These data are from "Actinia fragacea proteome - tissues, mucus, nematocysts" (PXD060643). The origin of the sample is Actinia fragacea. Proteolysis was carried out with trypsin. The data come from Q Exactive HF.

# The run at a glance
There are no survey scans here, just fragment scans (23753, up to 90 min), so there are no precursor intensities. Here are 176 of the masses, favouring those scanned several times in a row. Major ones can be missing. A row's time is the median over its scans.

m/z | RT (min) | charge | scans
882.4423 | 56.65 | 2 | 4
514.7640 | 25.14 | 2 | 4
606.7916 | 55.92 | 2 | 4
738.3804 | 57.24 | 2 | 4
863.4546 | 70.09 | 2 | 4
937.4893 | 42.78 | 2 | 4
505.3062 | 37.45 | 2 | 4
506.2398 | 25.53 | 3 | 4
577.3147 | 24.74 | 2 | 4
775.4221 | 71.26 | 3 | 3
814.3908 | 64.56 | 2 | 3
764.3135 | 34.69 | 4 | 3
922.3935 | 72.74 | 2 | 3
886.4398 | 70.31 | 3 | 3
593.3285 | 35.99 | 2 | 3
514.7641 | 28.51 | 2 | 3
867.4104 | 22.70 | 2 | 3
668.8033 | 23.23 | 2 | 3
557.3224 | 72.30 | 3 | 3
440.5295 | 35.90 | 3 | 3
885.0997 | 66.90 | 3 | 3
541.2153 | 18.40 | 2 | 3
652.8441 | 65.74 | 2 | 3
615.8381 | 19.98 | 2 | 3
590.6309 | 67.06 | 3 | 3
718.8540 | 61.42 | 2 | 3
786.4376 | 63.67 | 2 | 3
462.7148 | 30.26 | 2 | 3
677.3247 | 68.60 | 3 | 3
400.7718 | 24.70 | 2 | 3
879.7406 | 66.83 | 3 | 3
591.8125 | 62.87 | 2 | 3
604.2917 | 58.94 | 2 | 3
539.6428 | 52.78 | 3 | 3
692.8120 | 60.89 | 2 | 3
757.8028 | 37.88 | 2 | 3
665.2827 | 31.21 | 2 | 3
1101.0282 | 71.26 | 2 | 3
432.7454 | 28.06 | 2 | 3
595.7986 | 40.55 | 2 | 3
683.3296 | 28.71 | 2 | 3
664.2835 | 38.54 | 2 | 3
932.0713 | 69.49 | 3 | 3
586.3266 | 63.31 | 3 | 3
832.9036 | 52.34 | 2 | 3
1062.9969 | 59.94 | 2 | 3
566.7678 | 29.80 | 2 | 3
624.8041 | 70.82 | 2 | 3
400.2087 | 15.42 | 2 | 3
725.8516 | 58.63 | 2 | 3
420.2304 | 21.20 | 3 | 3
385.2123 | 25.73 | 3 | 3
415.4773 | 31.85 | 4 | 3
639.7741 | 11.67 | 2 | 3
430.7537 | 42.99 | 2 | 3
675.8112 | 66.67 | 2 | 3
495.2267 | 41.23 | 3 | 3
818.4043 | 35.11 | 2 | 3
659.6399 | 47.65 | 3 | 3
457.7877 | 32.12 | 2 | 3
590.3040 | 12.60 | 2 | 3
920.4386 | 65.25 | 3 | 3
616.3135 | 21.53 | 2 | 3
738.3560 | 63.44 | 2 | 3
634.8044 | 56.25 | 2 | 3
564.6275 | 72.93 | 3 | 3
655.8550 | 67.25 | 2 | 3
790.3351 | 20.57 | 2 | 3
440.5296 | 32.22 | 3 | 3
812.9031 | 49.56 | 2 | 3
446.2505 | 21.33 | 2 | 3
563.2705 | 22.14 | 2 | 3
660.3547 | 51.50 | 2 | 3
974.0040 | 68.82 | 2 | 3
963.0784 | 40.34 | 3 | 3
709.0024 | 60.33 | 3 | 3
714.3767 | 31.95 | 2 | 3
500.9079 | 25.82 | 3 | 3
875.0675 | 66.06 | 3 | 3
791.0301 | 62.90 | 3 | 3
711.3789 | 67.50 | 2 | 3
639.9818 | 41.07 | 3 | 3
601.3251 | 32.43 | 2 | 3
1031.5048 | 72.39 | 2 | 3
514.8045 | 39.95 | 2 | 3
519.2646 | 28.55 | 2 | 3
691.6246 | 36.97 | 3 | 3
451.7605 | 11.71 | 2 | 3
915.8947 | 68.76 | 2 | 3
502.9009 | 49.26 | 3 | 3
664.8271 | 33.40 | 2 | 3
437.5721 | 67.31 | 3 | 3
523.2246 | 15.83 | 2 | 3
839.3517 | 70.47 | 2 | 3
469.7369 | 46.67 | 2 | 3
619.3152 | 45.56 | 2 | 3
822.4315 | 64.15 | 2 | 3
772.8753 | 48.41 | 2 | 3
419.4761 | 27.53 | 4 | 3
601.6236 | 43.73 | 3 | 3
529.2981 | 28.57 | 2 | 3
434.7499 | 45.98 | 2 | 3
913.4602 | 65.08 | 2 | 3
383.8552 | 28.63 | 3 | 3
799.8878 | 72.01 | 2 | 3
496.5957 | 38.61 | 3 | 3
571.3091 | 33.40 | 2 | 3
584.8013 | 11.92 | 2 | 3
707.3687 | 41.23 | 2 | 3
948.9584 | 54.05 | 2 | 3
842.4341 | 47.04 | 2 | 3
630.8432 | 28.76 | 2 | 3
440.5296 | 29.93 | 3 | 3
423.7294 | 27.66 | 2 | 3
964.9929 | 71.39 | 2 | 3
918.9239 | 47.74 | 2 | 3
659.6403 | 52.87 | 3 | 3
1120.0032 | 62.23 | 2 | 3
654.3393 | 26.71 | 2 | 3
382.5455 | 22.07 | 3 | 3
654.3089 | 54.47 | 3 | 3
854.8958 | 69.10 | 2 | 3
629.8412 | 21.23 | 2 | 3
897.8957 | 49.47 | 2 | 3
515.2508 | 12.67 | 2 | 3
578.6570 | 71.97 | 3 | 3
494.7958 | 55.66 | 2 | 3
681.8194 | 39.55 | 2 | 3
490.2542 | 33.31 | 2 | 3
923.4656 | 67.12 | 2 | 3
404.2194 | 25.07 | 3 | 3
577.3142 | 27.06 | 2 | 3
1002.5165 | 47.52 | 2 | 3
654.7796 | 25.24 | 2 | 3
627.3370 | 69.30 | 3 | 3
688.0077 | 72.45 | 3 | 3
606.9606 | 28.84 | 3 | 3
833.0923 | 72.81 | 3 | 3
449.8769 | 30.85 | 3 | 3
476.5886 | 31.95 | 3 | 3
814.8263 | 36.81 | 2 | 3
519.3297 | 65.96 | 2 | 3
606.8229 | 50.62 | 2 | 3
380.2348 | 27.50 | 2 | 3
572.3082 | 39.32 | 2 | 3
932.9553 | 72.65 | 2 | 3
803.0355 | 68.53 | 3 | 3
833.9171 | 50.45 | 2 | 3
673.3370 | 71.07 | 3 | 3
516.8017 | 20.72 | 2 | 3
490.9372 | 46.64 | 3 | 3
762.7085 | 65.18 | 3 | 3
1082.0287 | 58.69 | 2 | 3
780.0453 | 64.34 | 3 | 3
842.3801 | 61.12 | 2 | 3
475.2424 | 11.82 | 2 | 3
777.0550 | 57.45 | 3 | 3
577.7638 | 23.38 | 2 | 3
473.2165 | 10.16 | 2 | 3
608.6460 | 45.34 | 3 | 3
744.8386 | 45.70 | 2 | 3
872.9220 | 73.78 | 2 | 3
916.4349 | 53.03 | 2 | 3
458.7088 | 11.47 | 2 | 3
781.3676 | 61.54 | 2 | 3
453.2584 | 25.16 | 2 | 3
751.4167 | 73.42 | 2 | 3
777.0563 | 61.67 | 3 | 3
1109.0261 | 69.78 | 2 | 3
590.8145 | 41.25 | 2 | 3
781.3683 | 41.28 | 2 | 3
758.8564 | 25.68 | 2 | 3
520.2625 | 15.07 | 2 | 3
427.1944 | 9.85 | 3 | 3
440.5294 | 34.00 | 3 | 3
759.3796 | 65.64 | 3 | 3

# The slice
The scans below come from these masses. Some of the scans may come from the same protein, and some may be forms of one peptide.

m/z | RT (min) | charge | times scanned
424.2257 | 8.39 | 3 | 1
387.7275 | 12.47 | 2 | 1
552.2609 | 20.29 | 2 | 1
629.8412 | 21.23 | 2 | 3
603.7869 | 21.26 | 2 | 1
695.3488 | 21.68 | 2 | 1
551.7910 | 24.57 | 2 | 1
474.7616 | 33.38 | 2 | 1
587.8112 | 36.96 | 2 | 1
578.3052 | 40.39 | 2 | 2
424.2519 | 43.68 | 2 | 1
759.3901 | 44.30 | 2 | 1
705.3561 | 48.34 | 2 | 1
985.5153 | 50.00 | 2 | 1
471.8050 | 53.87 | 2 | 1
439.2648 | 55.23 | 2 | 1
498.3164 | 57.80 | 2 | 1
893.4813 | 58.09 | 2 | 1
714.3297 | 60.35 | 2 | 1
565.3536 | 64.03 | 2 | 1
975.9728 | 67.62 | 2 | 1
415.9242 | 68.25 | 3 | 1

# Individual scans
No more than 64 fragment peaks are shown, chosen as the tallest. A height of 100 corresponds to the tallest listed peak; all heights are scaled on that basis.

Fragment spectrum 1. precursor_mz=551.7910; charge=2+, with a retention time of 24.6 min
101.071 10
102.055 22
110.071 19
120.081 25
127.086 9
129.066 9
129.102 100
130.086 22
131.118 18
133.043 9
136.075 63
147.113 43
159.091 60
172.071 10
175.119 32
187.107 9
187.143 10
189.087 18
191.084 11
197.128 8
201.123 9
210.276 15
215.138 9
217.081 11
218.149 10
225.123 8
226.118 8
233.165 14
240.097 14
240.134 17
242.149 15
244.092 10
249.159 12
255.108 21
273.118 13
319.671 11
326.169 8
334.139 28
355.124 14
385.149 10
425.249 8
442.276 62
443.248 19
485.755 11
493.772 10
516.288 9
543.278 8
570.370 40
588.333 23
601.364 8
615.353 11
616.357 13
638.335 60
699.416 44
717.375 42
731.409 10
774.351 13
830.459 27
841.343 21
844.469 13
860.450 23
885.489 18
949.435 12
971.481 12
Possible peptides:
- NGTIEGAELAK | 99%
Source protein: Calbindin-32-like (LOC116306419, A0A6P8J2N5, Actinia tenebrosa)
Identified fragments: 147.113 (y1) | 218.149 (y2) | 588.333 (y6) | 717.375 (y7) | 830.459 (y8) | 172.071 (b2) | 273.118 (b3) | 129.102 (y1-H2O) | 130.086 (y1-NH3) | 201.123 (y2-NH3) | 443.248 (y4-NH3) | 255.108 (b3-H2O) | 543.278 (p-NH3++) | 102.055 (imm. E)

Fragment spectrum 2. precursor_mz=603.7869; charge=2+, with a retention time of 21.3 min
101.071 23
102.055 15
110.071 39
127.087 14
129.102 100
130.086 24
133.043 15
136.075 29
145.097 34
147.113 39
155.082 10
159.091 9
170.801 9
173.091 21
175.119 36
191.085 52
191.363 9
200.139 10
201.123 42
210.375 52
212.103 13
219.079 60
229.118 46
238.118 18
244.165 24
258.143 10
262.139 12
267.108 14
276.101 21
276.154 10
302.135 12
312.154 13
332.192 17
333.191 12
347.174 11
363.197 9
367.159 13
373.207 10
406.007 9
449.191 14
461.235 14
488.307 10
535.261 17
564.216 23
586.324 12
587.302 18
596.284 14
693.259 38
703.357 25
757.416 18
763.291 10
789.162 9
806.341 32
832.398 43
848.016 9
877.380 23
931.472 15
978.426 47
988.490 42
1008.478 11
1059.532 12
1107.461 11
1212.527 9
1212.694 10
Possible peptides: unassigned

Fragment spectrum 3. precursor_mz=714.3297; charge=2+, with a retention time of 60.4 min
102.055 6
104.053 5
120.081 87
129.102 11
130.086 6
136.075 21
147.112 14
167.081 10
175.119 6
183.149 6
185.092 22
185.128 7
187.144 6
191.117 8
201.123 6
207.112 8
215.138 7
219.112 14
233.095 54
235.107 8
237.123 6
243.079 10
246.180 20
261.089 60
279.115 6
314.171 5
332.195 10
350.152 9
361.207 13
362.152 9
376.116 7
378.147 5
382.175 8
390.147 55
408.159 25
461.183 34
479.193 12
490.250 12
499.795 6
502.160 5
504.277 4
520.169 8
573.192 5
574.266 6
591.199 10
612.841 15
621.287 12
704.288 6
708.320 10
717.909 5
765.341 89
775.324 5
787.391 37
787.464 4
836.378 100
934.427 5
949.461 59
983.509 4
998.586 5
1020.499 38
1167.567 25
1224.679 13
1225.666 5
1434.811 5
Possible peptides:
- EMFALAGSMEDVK | 99%
Source protein: Guanine nucleotide-binding protein G(I) subunit alpha (LOC116305144, A0A6P8IXW1, Actinia tenebrosa)
Identified fragments: 147.112 (y1) | 246.180 (y2) | 361.207 (y3) | 490.250 (y4) | 621.287 (y5) | 708.320 (y6) | 765.341 (y7) | 836.378 (y8) | 949.461 (y9) | 1020.499 (y10) | 1167.567 (y11) | 261.089 (b2) | 408.159 (b3) | 479.193 (b4) | 129.102 (y1-H2O) | 130.086 (y1-NH3) | 243.079 (b2-H2O) | 390.147 (b3-H2O) | 461.183 (b4-H2O) | 574.266 (b5-H2O) | 102.055 (a1) | 233.095 (a2) | 185.128 (int. AL) | 191.117 (int. FA-CO) | 219.112 (int. FA) | 279.115 (int. MF) | 332.195 (int. FAL) | 350.152 (int. MFA) | 376.116 (int. MED) | 104.053 (imm. M) | 120.081 (imm. F)

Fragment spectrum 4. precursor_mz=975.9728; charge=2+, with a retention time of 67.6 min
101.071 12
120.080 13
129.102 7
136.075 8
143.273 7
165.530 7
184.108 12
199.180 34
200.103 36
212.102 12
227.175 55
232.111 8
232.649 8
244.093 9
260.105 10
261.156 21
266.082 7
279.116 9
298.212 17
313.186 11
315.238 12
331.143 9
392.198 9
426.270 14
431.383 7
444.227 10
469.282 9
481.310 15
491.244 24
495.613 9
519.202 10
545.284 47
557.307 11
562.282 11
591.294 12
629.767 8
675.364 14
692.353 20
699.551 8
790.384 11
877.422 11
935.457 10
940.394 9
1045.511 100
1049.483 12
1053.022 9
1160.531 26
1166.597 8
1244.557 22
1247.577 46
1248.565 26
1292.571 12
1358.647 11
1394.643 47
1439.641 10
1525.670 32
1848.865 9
Possible peptides:
- LLAQMFSDPASDLATENK | 90%
Source protein: Sister chromatid cohesion protein PDS5 homolog A-like isoform X1 (LOC116287800, A0A6P8H471, Actinia tenebrosa)
Identified fragments: 261.156 (y2) | 491.244 (y4) | 562.282 (y5) | 675.364 (y6) | 790.384 (y7) | 877.422 (y8) | 1045.511 (y10) | 1160.531 (y11) | 1247.577 (y12) | 1394.643 (y13) | 1525.670 (y14) | 227.175 (b2) | 298.212 (b3) | 426.270 (b4) | 557.307 (b5) | 129.102 (y1-H2O) | 199.180 (a2) | 200.103 (int. AQ) | 232.111 (int. QM-CO) | 244.093 (int. EN) | 260.105 (int. QM) | 279.116 (int. MF) | 313.186 (int. LAQ) | 331.143 (int. AQM) | 444.227 (int. LAQM) | 101.071 (imm. Q) | 120.080 (imm. F)

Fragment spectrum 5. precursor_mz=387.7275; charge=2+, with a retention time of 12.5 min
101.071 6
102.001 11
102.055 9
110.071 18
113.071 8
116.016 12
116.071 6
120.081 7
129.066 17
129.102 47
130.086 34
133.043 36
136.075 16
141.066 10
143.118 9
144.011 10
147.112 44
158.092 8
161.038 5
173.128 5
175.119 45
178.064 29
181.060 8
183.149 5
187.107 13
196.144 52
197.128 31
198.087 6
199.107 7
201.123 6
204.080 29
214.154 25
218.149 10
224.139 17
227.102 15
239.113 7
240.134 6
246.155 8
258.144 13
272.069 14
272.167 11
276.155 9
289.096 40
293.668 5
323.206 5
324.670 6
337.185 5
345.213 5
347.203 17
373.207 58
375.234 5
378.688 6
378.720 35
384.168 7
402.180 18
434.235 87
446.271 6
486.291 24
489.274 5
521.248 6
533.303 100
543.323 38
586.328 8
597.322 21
Possible peptides:
- QIVSTAR | 99%
Source protein: Proteasome subunit alpha type (LOC116300544, A0A6P8IEI2, Actinia tenebrosa)
Identified fragments: 175.119 (y1) | 246.155 (y2) | 347.203 (y3) | 434.235 (y4) | 533.303 (y5) | 158.092 (y1-NH3) | 224.139 (b2-H2O) | 323.206 (b3-H2O) | 101.071 (a1) | 214.154 (a2) | 378.720 (p-H2O++)

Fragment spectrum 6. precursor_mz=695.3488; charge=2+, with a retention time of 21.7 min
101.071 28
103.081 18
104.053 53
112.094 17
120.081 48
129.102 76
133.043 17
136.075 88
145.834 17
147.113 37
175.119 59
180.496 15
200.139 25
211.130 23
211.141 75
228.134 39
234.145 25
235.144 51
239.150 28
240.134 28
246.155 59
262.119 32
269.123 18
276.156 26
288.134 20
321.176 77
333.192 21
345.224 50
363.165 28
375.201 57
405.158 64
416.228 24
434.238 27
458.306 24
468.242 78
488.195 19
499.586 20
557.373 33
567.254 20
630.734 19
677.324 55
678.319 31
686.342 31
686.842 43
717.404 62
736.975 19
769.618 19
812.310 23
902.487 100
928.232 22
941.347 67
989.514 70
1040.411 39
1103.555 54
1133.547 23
Possible peptides:
- ATNNSGQC(cam)VIVAR | 99%
Source protein: Titin-like isoform X1 (LOC116296175, A0A6P8HUC3, Actinia tenebrosa)
Identified fragments: 175.119 (y1) | 246.155 (y2) | 345.224 (y3) | 458.306 (y4) | 557.373 (y5) | 717.404 (y6) | 902.487 (y8) | 989.514 (y9) | 1103.555 (y10) | 269.123 (b3-H2O) | 686.342 (p-H2O++) | 101.071 (imm. Q) | 133.043 (imm. C(cam)) | 686.842 (p-H2O++ 13C)

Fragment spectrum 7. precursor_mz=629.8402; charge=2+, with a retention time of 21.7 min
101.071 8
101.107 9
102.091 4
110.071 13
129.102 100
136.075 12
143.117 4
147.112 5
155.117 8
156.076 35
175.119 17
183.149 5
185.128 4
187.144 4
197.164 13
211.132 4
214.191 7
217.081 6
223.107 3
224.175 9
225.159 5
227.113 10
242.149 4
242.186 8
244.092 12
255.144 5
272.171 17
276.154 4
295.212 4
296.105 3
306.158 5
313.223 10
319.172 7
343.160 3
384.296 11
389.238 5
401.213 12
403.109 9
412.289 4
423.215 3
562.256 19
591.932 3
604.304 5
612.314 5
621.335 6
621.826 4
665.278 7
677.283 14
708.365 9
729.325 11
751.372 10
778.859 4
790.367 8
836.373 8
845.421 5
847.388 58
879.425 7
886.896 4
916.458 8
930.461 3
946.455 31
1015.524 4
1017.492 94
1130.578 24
Possible peptides:
- KIAVGIDNESGR | 99%
Source protein: DELTA-actitoxin-Afr1e (A0A515MEM9, Actinia fragacea)
Identified fragments: 175.119 (y1) | 319.172 (y3) | 562.256 (y5) | 677.283 (y6) | 790.367 (y7) | 847.388 (y8) | 946.455 (y9) | 1017.492 (y10) | 1130.578 (y11) | 242.186 (b2) | 313.223 (b3) | 412.289 (b4) | 224.175 (b2-H2O) | 225.159 (b2-NH3) | 295.212 (b3-H2O) | 101.107 (a1) | 214.191 (a2) | 384.296 (a4) | 185.128 (int. IA) | 217.081 (int. ES) | 244.092 (int. NE) | 343.160 (int. IDN)

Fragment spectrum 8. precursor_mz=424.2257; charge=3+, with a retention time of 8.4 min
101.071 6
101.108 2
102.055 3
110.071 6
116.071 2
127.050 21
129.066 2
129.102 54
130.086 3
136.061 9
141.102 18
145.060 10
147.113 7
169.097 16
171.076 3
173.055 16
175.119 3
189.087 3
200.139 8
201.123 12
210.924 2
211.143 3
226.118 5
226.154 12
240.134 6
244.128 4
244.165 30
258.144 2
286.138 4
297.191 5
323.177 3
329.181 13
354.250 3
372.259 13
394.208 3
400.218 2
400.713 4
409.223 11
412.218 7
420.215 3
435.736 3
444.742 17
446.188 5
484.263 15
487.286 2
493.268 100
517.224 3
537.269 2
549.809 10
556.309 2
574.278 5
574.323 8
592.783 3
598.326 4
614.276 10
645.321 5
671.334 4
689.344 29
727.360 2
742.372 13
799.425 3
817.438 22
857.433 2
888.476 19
Possible peptides:
- GDLPAKDSDKPK | 99%
Source protein: High mobility group protein B1-like isoform X1 (LOC116287348, A0A6P8HBL0, Actinia tenebrosa)
Identified fragments: 147.113 (y1) | 244.165 (y2) | 372.259 (y3) | 487.286 (y4) | 574.323 (y5) | 689.344 (y6) | 817.438 (y7) | 409.223 (y7++) | 888.476 (y8) | 444.742 (y8++) | 493.268 (y9++) | 329.181 (y9+++) | 549.809 (y10++) | 173.055 (b2) | 286.138 (b3) | 129.102 (y1-H2O) | 130.086 (y1-NH3) | 226.154 (y2-H2O) | 354.250 (y3-H2O) | 556.309 (y5-H2O) | 671.334 (y6-H2O) | 799.425 (y7-H2O) | 400.218 (y7-H2O++) | 400.713 (y7-NH3++) | 435.736 (y8-H2O++) | 484.263 (y9-H2O++) | 145.060 (a2) | 258.144 (a3) | 141.102 (int. PA-CO) | 169.097 (int. PA) | 200.139 (int. AK) | 211.143 (int. LP) | 244.128 (int. KD) | 297.191 (int. PAK) | 412.218 (int. PAKD) | 446.188 (int. KDSD) | 614.276 (int. PAKDSD) | 101.108 (imm. K)

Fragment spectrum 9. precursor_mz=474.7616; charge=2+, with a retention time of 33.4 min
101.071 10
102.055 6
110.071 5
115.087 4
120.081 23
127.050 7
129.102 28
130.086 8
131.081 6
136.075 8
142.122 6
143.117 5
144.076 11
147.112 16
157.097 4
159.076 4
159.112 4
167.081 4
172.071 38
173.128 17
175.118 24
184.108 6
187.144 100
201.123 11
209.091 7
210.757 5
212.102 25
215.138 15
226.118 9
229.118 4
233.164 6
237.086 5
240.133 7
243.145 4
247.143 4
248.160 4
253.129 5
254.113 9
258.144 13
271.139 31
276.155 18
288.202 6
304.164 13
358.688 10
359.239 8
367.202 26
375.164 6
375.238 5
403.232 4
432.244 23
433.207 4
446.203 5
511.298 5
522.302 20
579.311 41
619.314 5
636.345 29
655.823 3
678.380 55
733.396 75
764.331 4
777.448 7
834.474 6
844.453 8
Possible peptides:
- NGVVFGVEK | 99%
Source protein: Proteasome subunit alpha type (LOC116300544, A0A6P8IEI2, Actinia tenebrosa)
Identified fragments: 147.112 (y1) | 276.155 (y2) | 432.244 (y4) | 579.311 (y5) | 678.380 (y6) | 777.448 (y7) | 834.474 (y8) | 172.071 (b2) | 271.139 (b3) | 129.102 (y1-H2O) | 130.086 (y1-NH3) | 258.144 (y2-H2O) | 253.129 (b3-H2O) | 254.113 (b3-NH3) | 144.076 (a2) | 243.145 (a3) | 304.164 (int. VFG) | 403.232 (int. GVVF) | 433.207 (int. FGVE) | 102.055 (imm. E) | 120.081 (imm. F)
Likely co-fragmented peptide: TIPNYAIR (2+), giving 175.118 (y1) | 215.138 (b2) | 288.202 (y2) | 359.239 (y3) | 522.302 (y4) | 636.345 (y5) | 733.396 (y6)

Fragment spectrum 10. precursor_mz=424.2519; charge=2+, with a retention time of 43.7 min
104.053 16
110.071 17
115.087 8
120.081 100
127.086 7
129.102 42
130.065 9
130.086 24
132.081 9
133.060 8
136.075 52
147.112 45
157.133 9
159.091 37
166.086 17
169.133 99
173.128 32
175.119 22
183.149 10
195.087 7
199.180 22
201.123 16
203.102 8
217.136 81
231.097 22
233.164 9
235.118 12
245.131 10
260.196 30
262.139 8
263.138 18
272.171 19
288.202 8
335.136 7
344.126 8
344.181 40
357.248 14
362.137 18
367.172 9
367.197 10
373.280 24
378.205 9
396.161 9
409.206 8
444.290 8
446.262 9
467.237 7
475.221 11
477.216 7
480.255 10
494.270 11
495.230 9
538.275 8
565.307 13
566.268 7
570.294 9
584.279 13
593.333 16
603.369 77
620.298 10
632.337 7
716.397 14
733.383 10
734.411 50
Possible peptides:
- LMTELLK | 98%
Source protein: Transportin-1-like (LOC116300679, A0A6P8IFD4, Actinia tenebrosa)
Identified fragments: 147.112 (y1) | 260.196 (y2) | 373.280 (y3) | 603.369 (y5) | 734.411 (y6) | 245.131 (b2) | 475.221 (b4) | 129.102 (y1-H2O) | 130.086 (y1-NH3) | 716.397 (y6-H2O) | 570.294 (b5-H2O) | 217.136 (a2) | 344.126 (int. MTE-H2O) | 344.181 (int. TEL) | 362.137 (int. MTE) | 104.053 (imm. M)

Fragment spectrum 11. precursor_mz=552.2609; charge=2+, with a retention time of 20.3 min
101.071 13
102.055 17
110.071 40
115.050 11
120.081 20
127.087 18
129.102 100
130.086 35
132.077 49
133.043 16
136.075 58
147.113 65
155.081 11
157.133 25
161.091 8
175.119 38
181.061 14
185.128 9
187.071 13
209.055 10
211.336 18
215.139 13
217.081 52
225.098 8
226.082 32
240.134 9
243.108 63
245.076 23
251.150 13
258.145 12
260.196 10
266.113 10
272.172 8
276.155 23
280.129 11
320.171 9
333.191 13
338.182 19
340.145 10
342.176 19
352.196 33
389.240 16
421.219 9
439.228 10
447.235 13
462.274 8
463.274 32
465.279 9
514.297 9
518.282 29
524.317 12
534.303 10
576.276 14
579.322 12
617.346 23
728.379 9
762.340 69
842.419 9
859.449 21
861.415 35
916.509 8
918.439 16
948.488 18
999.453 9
Possible peptides:
- NQVGEENWK | 99%
Source protein: Transportin-1-like (LOC116300679, A0A6P8IFD4, Actinia tenebrosa)
Identified fragments: 147.113 (y1) | 333.191 (y2) | 447.235 (y3) | 576.276 (y4) | 762.340 (y6) | 861.415 (y7) | 243.108 (b2) | 342.176 (b3) | 129.102 (y1-H2O) | 130.086 (y1-NH3) | 280.129 (y4-NH3++) | 225.098 (b2-H2O) | 226.082 (b2-NH3) | 101.071 (imm. Q) | 102.055 (imm. E)

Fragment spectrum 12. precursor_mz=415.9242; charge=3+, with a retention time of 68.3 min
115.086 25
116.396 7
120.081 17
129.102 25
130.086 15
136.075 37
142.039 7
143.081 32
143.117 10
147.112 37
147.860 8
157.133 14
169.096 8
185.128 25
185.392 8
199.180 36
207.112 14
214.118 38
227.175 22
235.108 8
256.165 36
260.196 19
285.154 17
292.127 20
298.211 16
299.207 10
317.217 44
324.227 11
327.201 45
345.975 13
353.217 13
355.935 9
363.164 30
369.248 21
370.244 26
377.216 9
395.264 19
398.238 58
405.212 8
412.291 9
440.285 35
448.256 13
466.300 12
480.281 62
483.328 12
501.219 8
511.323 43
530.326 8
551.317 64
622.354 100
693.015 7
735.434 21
Possible peptides: none found

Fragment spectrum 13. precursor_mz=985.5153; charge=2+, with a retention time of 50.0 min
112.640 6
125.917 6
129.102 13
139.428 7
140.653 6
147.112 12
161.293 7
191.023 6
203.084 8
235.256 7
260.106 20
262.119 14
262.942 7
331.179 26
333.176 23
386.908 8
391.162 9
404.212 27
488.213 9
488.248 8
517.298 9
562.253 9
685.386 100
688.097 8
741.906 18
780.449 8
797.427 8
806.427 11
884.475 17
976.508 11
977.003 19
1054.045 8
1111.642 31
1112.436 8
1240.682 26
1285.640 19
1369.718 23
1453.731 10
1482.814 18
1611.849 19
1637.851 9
Possible peptides: unidentified

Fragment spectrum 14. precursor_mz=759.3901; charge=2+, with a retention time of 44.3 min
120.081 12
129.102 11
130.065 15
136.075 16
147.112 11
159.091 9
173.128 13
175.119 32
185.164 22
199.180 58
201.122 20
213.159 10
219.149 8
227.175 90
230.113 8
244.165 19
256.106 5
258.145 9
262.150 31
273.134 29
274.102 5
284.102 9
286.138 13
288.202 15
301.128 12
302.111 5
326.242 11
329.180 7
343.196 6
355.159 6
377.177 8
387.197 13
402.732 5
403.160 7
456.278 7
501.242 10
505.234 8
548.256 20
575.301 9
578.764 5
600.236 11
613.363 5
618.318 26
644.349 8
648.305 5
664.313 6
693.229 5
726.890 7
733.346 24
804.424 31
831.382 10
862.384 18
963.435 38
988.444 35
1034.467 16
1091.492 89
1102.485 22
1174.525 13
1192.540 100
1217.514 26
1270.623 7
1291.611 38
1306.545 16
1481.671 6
Possible peptides:
- LLVTGATEDLQDSR | 90%
Source protein: Titin-like isoform X1 (LOC116296175, A0A6P8HUC3, Actinia tenebrosa)
Identified fragments: 175.119 (y1) | 262.150 (y2) | 377.177 (y3) | 505.234 (y4) | 618.318 (y5) | 733.346 (y6) | 862.384 (y7) | 963.435 (y8) | 1034.467 (y9) | 1091.492 (y10) | 1192.540 (y11) | 1291.611 (y12) | 227.175 (b2) | 326.242 (b3) | 1174.525 (y11-H2O) | 199.180 (a2) | 173.128 (int. VT-CO) | 185.164 (int. LV-CO) | 201.122 (int. VT) | 213.159 (int. LV) | 230.113 (int. TGA) | 258.145 (int. VTG) | 329.180 (int. VTGA)

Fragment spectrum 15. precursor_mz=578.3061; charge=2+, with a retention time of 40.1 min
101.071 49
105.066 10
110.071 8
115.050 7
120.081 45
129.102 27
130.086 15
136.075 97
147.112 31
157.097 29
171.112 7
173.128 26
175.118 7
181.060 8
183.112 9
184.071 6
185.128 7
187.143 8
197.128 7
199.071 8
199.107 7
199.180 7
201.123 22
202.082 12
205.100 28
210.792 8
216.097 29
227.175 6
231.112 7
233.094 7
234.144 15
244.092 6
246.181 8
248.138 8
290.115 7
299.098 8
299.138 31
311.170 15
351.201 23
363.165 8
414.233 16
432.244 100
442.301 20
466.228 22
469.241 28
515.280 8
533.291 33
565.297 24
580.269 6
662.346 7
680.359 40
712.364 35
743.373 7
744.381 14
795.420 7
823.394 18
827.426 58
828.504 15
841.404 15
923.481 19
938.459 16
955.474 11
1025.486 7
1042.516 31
Possible peptides:
- ISQFFTPTSK | 99%
Source protein: High mobility group protein B1-like isoform X1 (LOC116287348, A0A6P8HBL0, Actinia tenebrosa)
Identified fragments: 147.112 (y1) | 234.144 (y2) | 432.244 (y4) | 533.291 (y5) | 680.359 (y6) | 827.426 (y7) | 1042.516 (y9) | 201.123 (b2) | 129.102 (y1-H2O) | 130.086 (y1-NH3) | 414.233 (y4-H2O) | 515.280 (y5-H2O) | 662.346 (y6-H2O) | 938.459 (y8-NH3) | 469.241 (y8-H2O++) | 1025.486 (y9-NH3) | 183.112 (b2-H2O) | 311.170 (b3-H2O) | 173.128 (a2) | 171.112 (int. TP-CO) | 199.107 (int. TP) | 216.097 (int. SQ) | 363.165 (int. SQF) | 101.071 (imm. Q) | 120.081 (imm. F)

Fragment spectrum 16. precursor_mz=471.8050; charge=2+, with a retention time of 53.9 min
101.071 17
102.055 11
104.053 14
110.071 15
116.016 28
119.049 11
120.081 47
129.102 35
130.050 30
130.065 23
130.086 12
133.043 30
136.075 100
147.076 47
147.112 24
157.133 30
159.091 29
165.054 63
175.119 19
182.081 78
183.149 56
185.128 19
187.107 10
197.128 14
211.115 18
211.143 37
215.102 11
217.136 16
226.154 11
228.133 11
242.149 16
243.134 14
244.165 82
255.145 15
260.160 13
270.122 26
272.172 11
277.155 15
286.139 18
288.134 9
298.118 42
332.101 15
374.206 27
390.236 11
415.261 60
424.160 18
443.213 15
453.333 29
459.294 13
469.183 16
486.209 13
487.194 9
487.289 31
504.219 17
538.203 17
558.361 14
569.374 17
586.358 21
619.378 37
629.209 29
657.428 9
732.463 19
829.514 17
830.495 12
Possible peptides:
- IPLYLVPK | 99%
Source protein: Folylpolyglutamate synthase (LOC116304038, A0A6P8ITG2, Actinia tenebrosa)
Identified fragments: 147.112 (y1) | 244.165 (y2) | 619.378 (y5) | 732.463 (y6) | 829.514 (y7) | 415.261 (y7++) | 211.143 (b2) | 487.289 (b4) | 129.102 (y1-H2O) | 130.086 (y1-NH3) | 226.154 (y2-H2O) | 183.149 (a2) | 459.294 (a4) | 374.206 (int. PLY) | 390.236 (int. LYL) | 586.358 (int. PLYLV) | 136.075 (imm. Y)

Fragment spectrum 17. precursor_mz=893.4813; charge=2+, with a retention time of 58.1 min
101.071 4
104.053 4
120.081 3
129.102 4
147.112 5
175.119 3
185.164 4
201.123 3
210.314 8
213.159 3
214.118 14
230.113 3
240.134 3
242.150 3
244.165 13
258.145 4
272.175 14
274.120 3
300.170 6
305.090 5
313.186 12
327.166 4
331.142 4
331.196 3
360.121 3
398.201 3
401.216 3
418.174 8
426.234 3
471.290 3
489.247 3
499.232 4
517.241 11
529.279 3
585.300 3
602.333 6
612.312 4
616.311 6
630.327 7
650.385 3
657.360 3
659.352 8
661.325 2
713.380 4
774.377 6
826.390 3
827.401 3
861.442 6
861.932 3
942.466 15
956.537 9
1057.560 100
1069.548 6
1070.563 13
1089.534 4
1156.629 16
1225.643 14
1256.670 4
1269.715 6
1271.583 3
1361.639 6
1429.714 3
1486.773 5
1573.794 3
Possible peptides:
- VLSGC(cam)LVPVSLQTQER | 99%
Source protein: Sister chromatid cohesion protein PDS5 homolog A-like isoform X1 (LOC116287800, A0A6P8H471, Actinia tenebrosa)
Identified fragments: 175.119 (y1) | 661.325 (y5) | 861.442 (y7) | 1057.560 (y9) | 529.279 (y9++) | 1156.629 (y10) | 1269.715 (y11) | 1486.773 (y13) | 1573.794 (y14) | 213.159 (b2) | 517.241 (b5) | 630.327 (b6) | 499.232 (b5-H2O) | 612.312 (b6-H2O) | 185.164 (a2) | 489.247 (a5) | 602.333 (a6) | 240.134 (int. LSG-H2O) | 258.145 (int. LSG) | 305.090 (int. SGC(cam)) | 331.142 (int. GC(cam)L) | 418.174 (int. LSGC(cam)) | 101.071 (imm. Q)

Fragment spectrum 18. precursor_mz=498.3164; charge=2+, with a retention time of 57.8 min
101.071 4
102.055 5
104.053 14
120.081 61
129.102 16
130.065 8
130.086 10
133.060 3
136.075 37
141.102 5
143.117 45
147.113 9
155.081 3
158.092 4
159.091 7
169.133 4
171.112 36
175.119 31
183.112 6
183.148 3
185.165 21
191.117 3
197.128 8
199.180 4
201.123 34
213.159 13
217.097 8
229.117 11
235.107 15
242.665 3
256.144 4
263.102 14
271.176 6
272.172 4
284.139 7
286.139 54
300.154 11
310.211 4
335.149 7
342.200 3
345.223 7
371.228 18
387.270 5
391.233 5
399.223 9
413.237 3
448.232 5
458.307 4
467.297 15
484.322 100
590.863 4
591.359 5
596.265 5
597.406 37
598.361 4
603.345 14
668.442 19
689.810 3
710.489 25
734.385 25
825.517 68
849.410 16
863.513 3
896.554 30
Possible peptides:
- VADIIPVLR | 99%
Source protein: Acetolactate synthase-like protein (LOC116300895, A0A6P8IG63, Actinia tenebrosa)
Identified fragments: 175.119 (y1) | 387.270 (y3) | 484.322 (y4) | 242.665 (y4++) | 597.406 (y5) | 710.489 (y6) | 825.517 (y7) | 896.554 (y8) | 171.112 (b2) | 286.139 (b3) | 399.223 (b4) | 158.092 (y1-NH3) | 271.176 (y2-NH3) | 467.297 (y4-NH3) | 143.117 (a2) | 371.228 (a4) | 169.133 (int. PV-CO) | 185.165 (int. VL-CO) | 197.128 (int. PV) | 201.123 (int. DI-CO) | 213.159 (int. VL) | 229.117 (int. DI) | 300.154 (int. ADI) | 310.211 (int. IPV) | 342.200 (int. DII) | 413.237 (int. ADII)

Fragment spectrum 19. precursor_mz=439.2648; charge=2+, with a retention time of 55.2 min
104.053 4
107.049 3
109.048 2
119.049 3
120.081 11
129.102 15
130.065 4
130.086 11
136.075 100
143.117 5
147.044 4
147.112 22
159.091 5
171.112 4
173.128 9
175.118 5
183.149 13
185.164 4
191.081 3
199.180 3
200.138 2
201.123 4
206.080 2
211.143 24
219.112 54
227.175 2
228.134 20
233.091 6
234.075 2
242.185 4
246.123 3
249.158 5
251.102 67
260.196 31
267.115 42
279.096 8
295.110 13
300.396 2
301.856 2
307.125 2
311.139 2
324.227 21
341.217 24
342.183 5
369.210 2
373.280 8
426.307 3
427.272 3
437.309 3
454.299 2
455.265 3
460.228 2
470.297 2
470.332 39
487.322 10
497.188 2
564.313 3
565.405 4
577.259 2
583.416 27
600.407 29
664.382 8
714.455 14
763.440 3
Possible peptides:
- YMLPIIK | 90%
- YMLPLLK | 10%
Source protein: Prosaposin-like (LOC116306814, A0A6P8IZZ5, Actinia tenebrosa)
Identified fragments, taking the likeliest candidate: 147.112 (y1) | 260.196 (y2) | 373.280 (y3) | 470.332 (y4) | 583.416 (y5) | 714.455 (y6) | 295.110 (b2) | 129.102 (y1-H2O) | 130.086 (y1-NH3) | 242.185 (y2-H2O) | 267.115 (a2) | 183.149 (int. LP-CO) | 199.180 (int. II-CO) | 211.143 (int. LP) | 227.175 (int. II) | 324.227 (int. LPI) | 342.183 (int. MLP) | 437.309 (int. LPII) | 455.265 (int. MLPI) | 104.053 (imm. M) | 136.075 (imm. Y)

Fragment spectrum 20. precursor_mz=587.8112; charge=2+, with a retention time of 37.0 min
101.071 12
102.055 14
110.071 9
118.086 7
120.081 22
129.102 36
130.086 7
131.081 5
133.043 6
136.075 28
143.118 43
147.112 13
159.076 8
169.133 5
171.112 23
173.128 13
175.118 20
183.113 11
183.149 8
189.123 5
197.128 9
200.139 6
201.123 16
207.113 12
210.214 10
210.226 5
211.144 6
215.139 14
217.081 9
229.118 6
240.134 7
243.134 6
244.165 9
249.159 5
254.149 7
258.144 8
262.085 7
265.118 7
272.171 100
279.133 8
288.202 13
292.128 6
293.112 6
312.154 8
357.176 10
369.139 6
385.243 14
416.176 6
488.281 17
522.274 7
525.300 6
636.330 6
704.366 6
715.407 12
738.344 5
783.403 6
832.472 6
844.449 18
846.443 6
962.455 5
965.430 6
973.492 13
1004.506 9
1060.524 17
Possible peptides:
- LSEEQVAELR as its M+1 isotope | 99%
Source protein: Calmodulin-like protein 12 (LOC116291558, A0A6P8HI29, Actinia tenebrosa)
Identified fragments: 175.118 (y1) | 288.202 (y2) | 488.281 (y4) | 715.407 (y6) | 844.449 (y7) | 973.492 (y8) | 1060.524 (y9) | 201.123 (b2) | 183.113 (b2-H2O) | 312.154 (b3-H2O) | 173.128 (a2) | 357.176 (int. EQV) | 101.071 (imm. Q) | 102.055 (imm. E)

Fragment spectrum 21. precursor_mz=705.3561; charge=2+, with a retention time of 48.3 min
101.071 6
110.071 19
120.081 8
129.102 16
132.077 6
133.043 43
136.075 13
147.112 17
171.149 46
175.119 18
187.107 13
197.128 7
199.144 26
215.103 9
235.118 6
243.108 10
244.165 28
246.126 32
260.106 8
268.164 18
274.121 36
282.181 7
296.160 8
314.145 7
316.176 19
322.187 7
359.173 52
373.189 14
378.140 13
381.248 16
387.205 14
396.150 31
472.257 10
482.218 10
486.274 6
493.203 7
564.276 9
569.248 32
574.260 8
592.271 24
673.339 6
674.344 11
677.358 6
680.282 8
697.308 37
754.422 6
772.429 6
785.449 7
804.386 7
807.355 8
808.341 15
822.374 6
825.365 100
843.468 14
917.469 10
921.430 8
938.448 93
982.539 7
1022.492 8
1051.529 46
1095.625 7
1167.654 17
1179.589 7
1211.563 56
Possible peptides:
- VVC(cam)LIQQSC(cam)FR | 99%
Source protein: Signal recognition particle subunit SRP72 (LOC116286751, A0A6P8H8Y4, Actinia tenebrosa)
Identified fragments: 175.119 (y1) | 322.187 (y2) | 482.218 (y3) | 569.248 (y4) | 697.308 (y5) | 825.365 (y6) | 938.448 (y7) | 1051.529 (y8) | 1211.563 (y9) | 199.144 (b2) | 359.173 (b3) | 472.257 (b4) | 680.282 (y5-NH3) | 807.355 (y6-H2O) | 808.341 (y6-NH3) | 921.430 (y7-NH3) | 171.149 (a2) | 246.126 (int. C(cam)L-CO) | 260.106 (int. VC(cam)) | 274.121 (int. C(cam)L) | 373.189 (int. VC(cam)L) | 387.205 (int. C(cam)LI) | 486.274 (int. VC(cam)LI) | 101.071 (imm. Q) | 120.081 (imm. F) | 133.043 (imm. C(cam))

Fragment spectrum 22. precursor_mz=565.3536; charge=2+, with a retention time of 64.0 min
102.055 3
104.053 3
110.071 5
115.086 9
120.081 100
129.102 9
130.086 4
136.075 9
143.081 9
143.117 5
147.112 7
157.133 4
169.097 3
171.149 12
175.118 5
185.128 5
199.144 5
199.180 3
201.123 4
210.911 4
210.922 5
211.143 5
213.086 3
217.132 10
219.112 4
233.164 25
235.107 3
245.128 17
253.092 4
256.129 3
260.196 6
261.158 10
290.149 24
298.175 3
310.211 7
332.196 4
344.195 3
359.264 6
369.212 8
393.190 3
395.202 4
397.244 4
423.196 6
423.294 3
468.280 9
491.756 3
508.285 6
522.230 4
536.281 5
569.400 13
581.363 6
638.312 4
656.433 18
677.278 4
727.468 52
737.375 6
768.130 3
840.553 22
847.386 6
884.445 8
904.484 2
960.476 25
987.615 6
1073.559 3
Possible peptides:
- AAFLASPLVLK | 99%
Source protein: Sister chromatid cohesion protein PDS5 homolog A-like isoform X1 (LOC116287800, A0A6P8H471, Actinia tenebrosa)
Identified fragments: 147.112 (y1) | 260.196 (y2) | 359.264 (y3) | 569.400 (y5) | 656.433 (y6) | 727.468 (y7) | 840.553 (y8) | 987.615 (y9) | 143.081 (b2) | 290.149 (b3) | 129.102 (y1-H2O) | 130.086 (y1-NH3) | 115.086 (a2) | 157.133 (int. LA-CO) | 185.128 (int. LA) | 211.143 (int. PL) | 219.112 (int. AF) | 233.164 (int. FL-CO) | 256.129 (int. ASP) | 261.158 (int. FL) | 298.175 (int. SPL) | 310.211 (int. PLV) | 332.196 (int. AFL) | 369.212 (int. LASP) | 397.244 (int. SPLV) | 423.294 (int. PLVL) | 120.081 (imm. F)
Likely co-fragmented peptide: VVGIDHIPELVEMSR (3+), giving 175.118 (y1) | 199.144 (b2) | 393.190 (y3) | 522.230 (y4) | 960.476 (y8) | 1073.559 (y9)

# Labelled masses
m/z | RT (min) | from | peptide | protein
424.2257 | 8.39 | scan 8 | GDLPAKDSDKPK | High mobility group protein B1-like isoform X1 (A0A6P8HBL0)
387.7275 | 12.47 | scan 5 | QIVSTAR | Proteasome subunit alpha type (A0A6P8IEI2)
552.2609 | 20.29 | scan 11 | NQVGEENWK | Transportin-1-like (A0A6P8IFD4)
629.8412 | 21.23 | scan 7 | KIAVGIDNESGR | DELTA-actitoxin-Afr1e (A0A515MEM9)
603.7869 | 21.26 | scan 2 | unassigned | -
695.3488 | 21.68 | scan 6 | ATNNSGQC(cam)VIVAR | Titin-like isoform X1 (A0A6P8HUC3)
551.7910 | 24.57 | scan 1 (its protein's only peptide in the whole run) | NGTIEGAELAK | Calbindin-32-like (A0A6P8J2N5) (rests on one peptide)
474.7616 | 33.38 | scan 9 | NGVVFGVEK | Proteasome subunit alpha type (A0A6P8IEI2)
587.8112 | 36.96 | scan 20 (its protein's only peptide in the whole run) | LSEEQVAELR as its M+1 isotope | Calmodulin-like protein 12 (A0A6P8HI29) (rests on one peptide)
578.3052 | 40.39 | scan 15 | ISQFFTPTSK | High mobility group protein B1-like isoform X1 (A0A6P8HBL0)
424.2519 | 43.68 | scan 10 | LMTELLK | Transportin-1-like (A0A6P8IFD4)
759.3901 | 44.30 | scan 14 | LLVTGATEDLQDSR | Titin-like isoform X1 (A0A6P8HUC3)
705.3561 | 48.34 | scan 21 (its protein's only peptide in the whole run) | VVC(cam)LIQQSC(cam)FR | Signal recognition particle subunit SRP72 (A0A6P8H8Y4) (rests on one peptide)
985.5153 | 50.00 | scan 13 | unassigned | -
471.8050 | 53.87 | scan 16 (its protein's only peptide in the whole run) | IPLYLVPK | Folylpolyglutamate synthase (A0A6P8ITG2) (rests on one peptide)
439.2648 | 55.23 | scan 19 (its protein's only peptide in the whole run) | YMLPIIK | Prosaposin-like (A0A6P8IZZ5) (rests on one peptide)
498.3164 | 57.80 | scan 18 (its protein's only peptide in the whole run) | VADIIPVLR | Acetolactate synthase-like protein (A0A6P8IG63) (rests on one peptide)
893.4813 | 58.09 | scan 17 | VLSGC(cam)LVPVSLQTQER | Sister chromatid cohesion protein PDS5 homolog A-like isoform X1 (A0A6P8H471)
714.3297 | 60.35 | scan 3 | EMFALAGSMEDVK | Guanine nucleotide-binding protein G(I) subunit alpha (A0A6P8IXW1)
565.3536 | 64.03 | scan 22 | AAFLASPLVLK | Sister chromatid cohesion protein PDS5 homolog A-like isoform X1 (A0A6P8H471)
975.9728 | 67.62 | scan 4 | LLAQMFSDPASDLATENK | Sister chromatid cohesion protein PDS5 homolog A-like isoform X1 (A0A6P8H471)
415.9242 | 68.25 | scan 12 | unassigned | -

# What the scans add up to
- Scans 4, 17 and 22: 3 peptides of Sister chromatid cohesion protein PDS5 homolog A-like isoform X1 (LOC116287800, A0A6P8H471, Actinia tenebrosa). These scans cover residues 39-49, 273-290 and 436-451 of its 1496 residues.
- Scans 5 and 9: 2 peptides of Proteasome subunit alpha type (LOC116300544, A0A6P8IEI2, Actinia tenebrosa). These scans cover residues 44-52 and 87-93 of its 254 residues.
- Scans 6 and 14: 2 peptides of Titin-like isoform X1 (LOC116296175, A0A6P8HUC3, Actinia tenebrosa). These scans cover residues 367-380 and 439-451 of its 3754 residues.
- Scans 8 and 15: 2 peptides of High mobility group protein B1-like isoform X1 (LOC116287348, A0A6P8HBL0, Actinia tenebrosa). These scans cover residues 11-20 and 135-146 of its 258 residues.
- Scans 10 and 11: 2 peptides of Transportin-1-like (LOC116300679, A0A6P8IFD4, Actinia tenebrosa). These scans cover residues 475-481 and 856-864 of its 884 residues.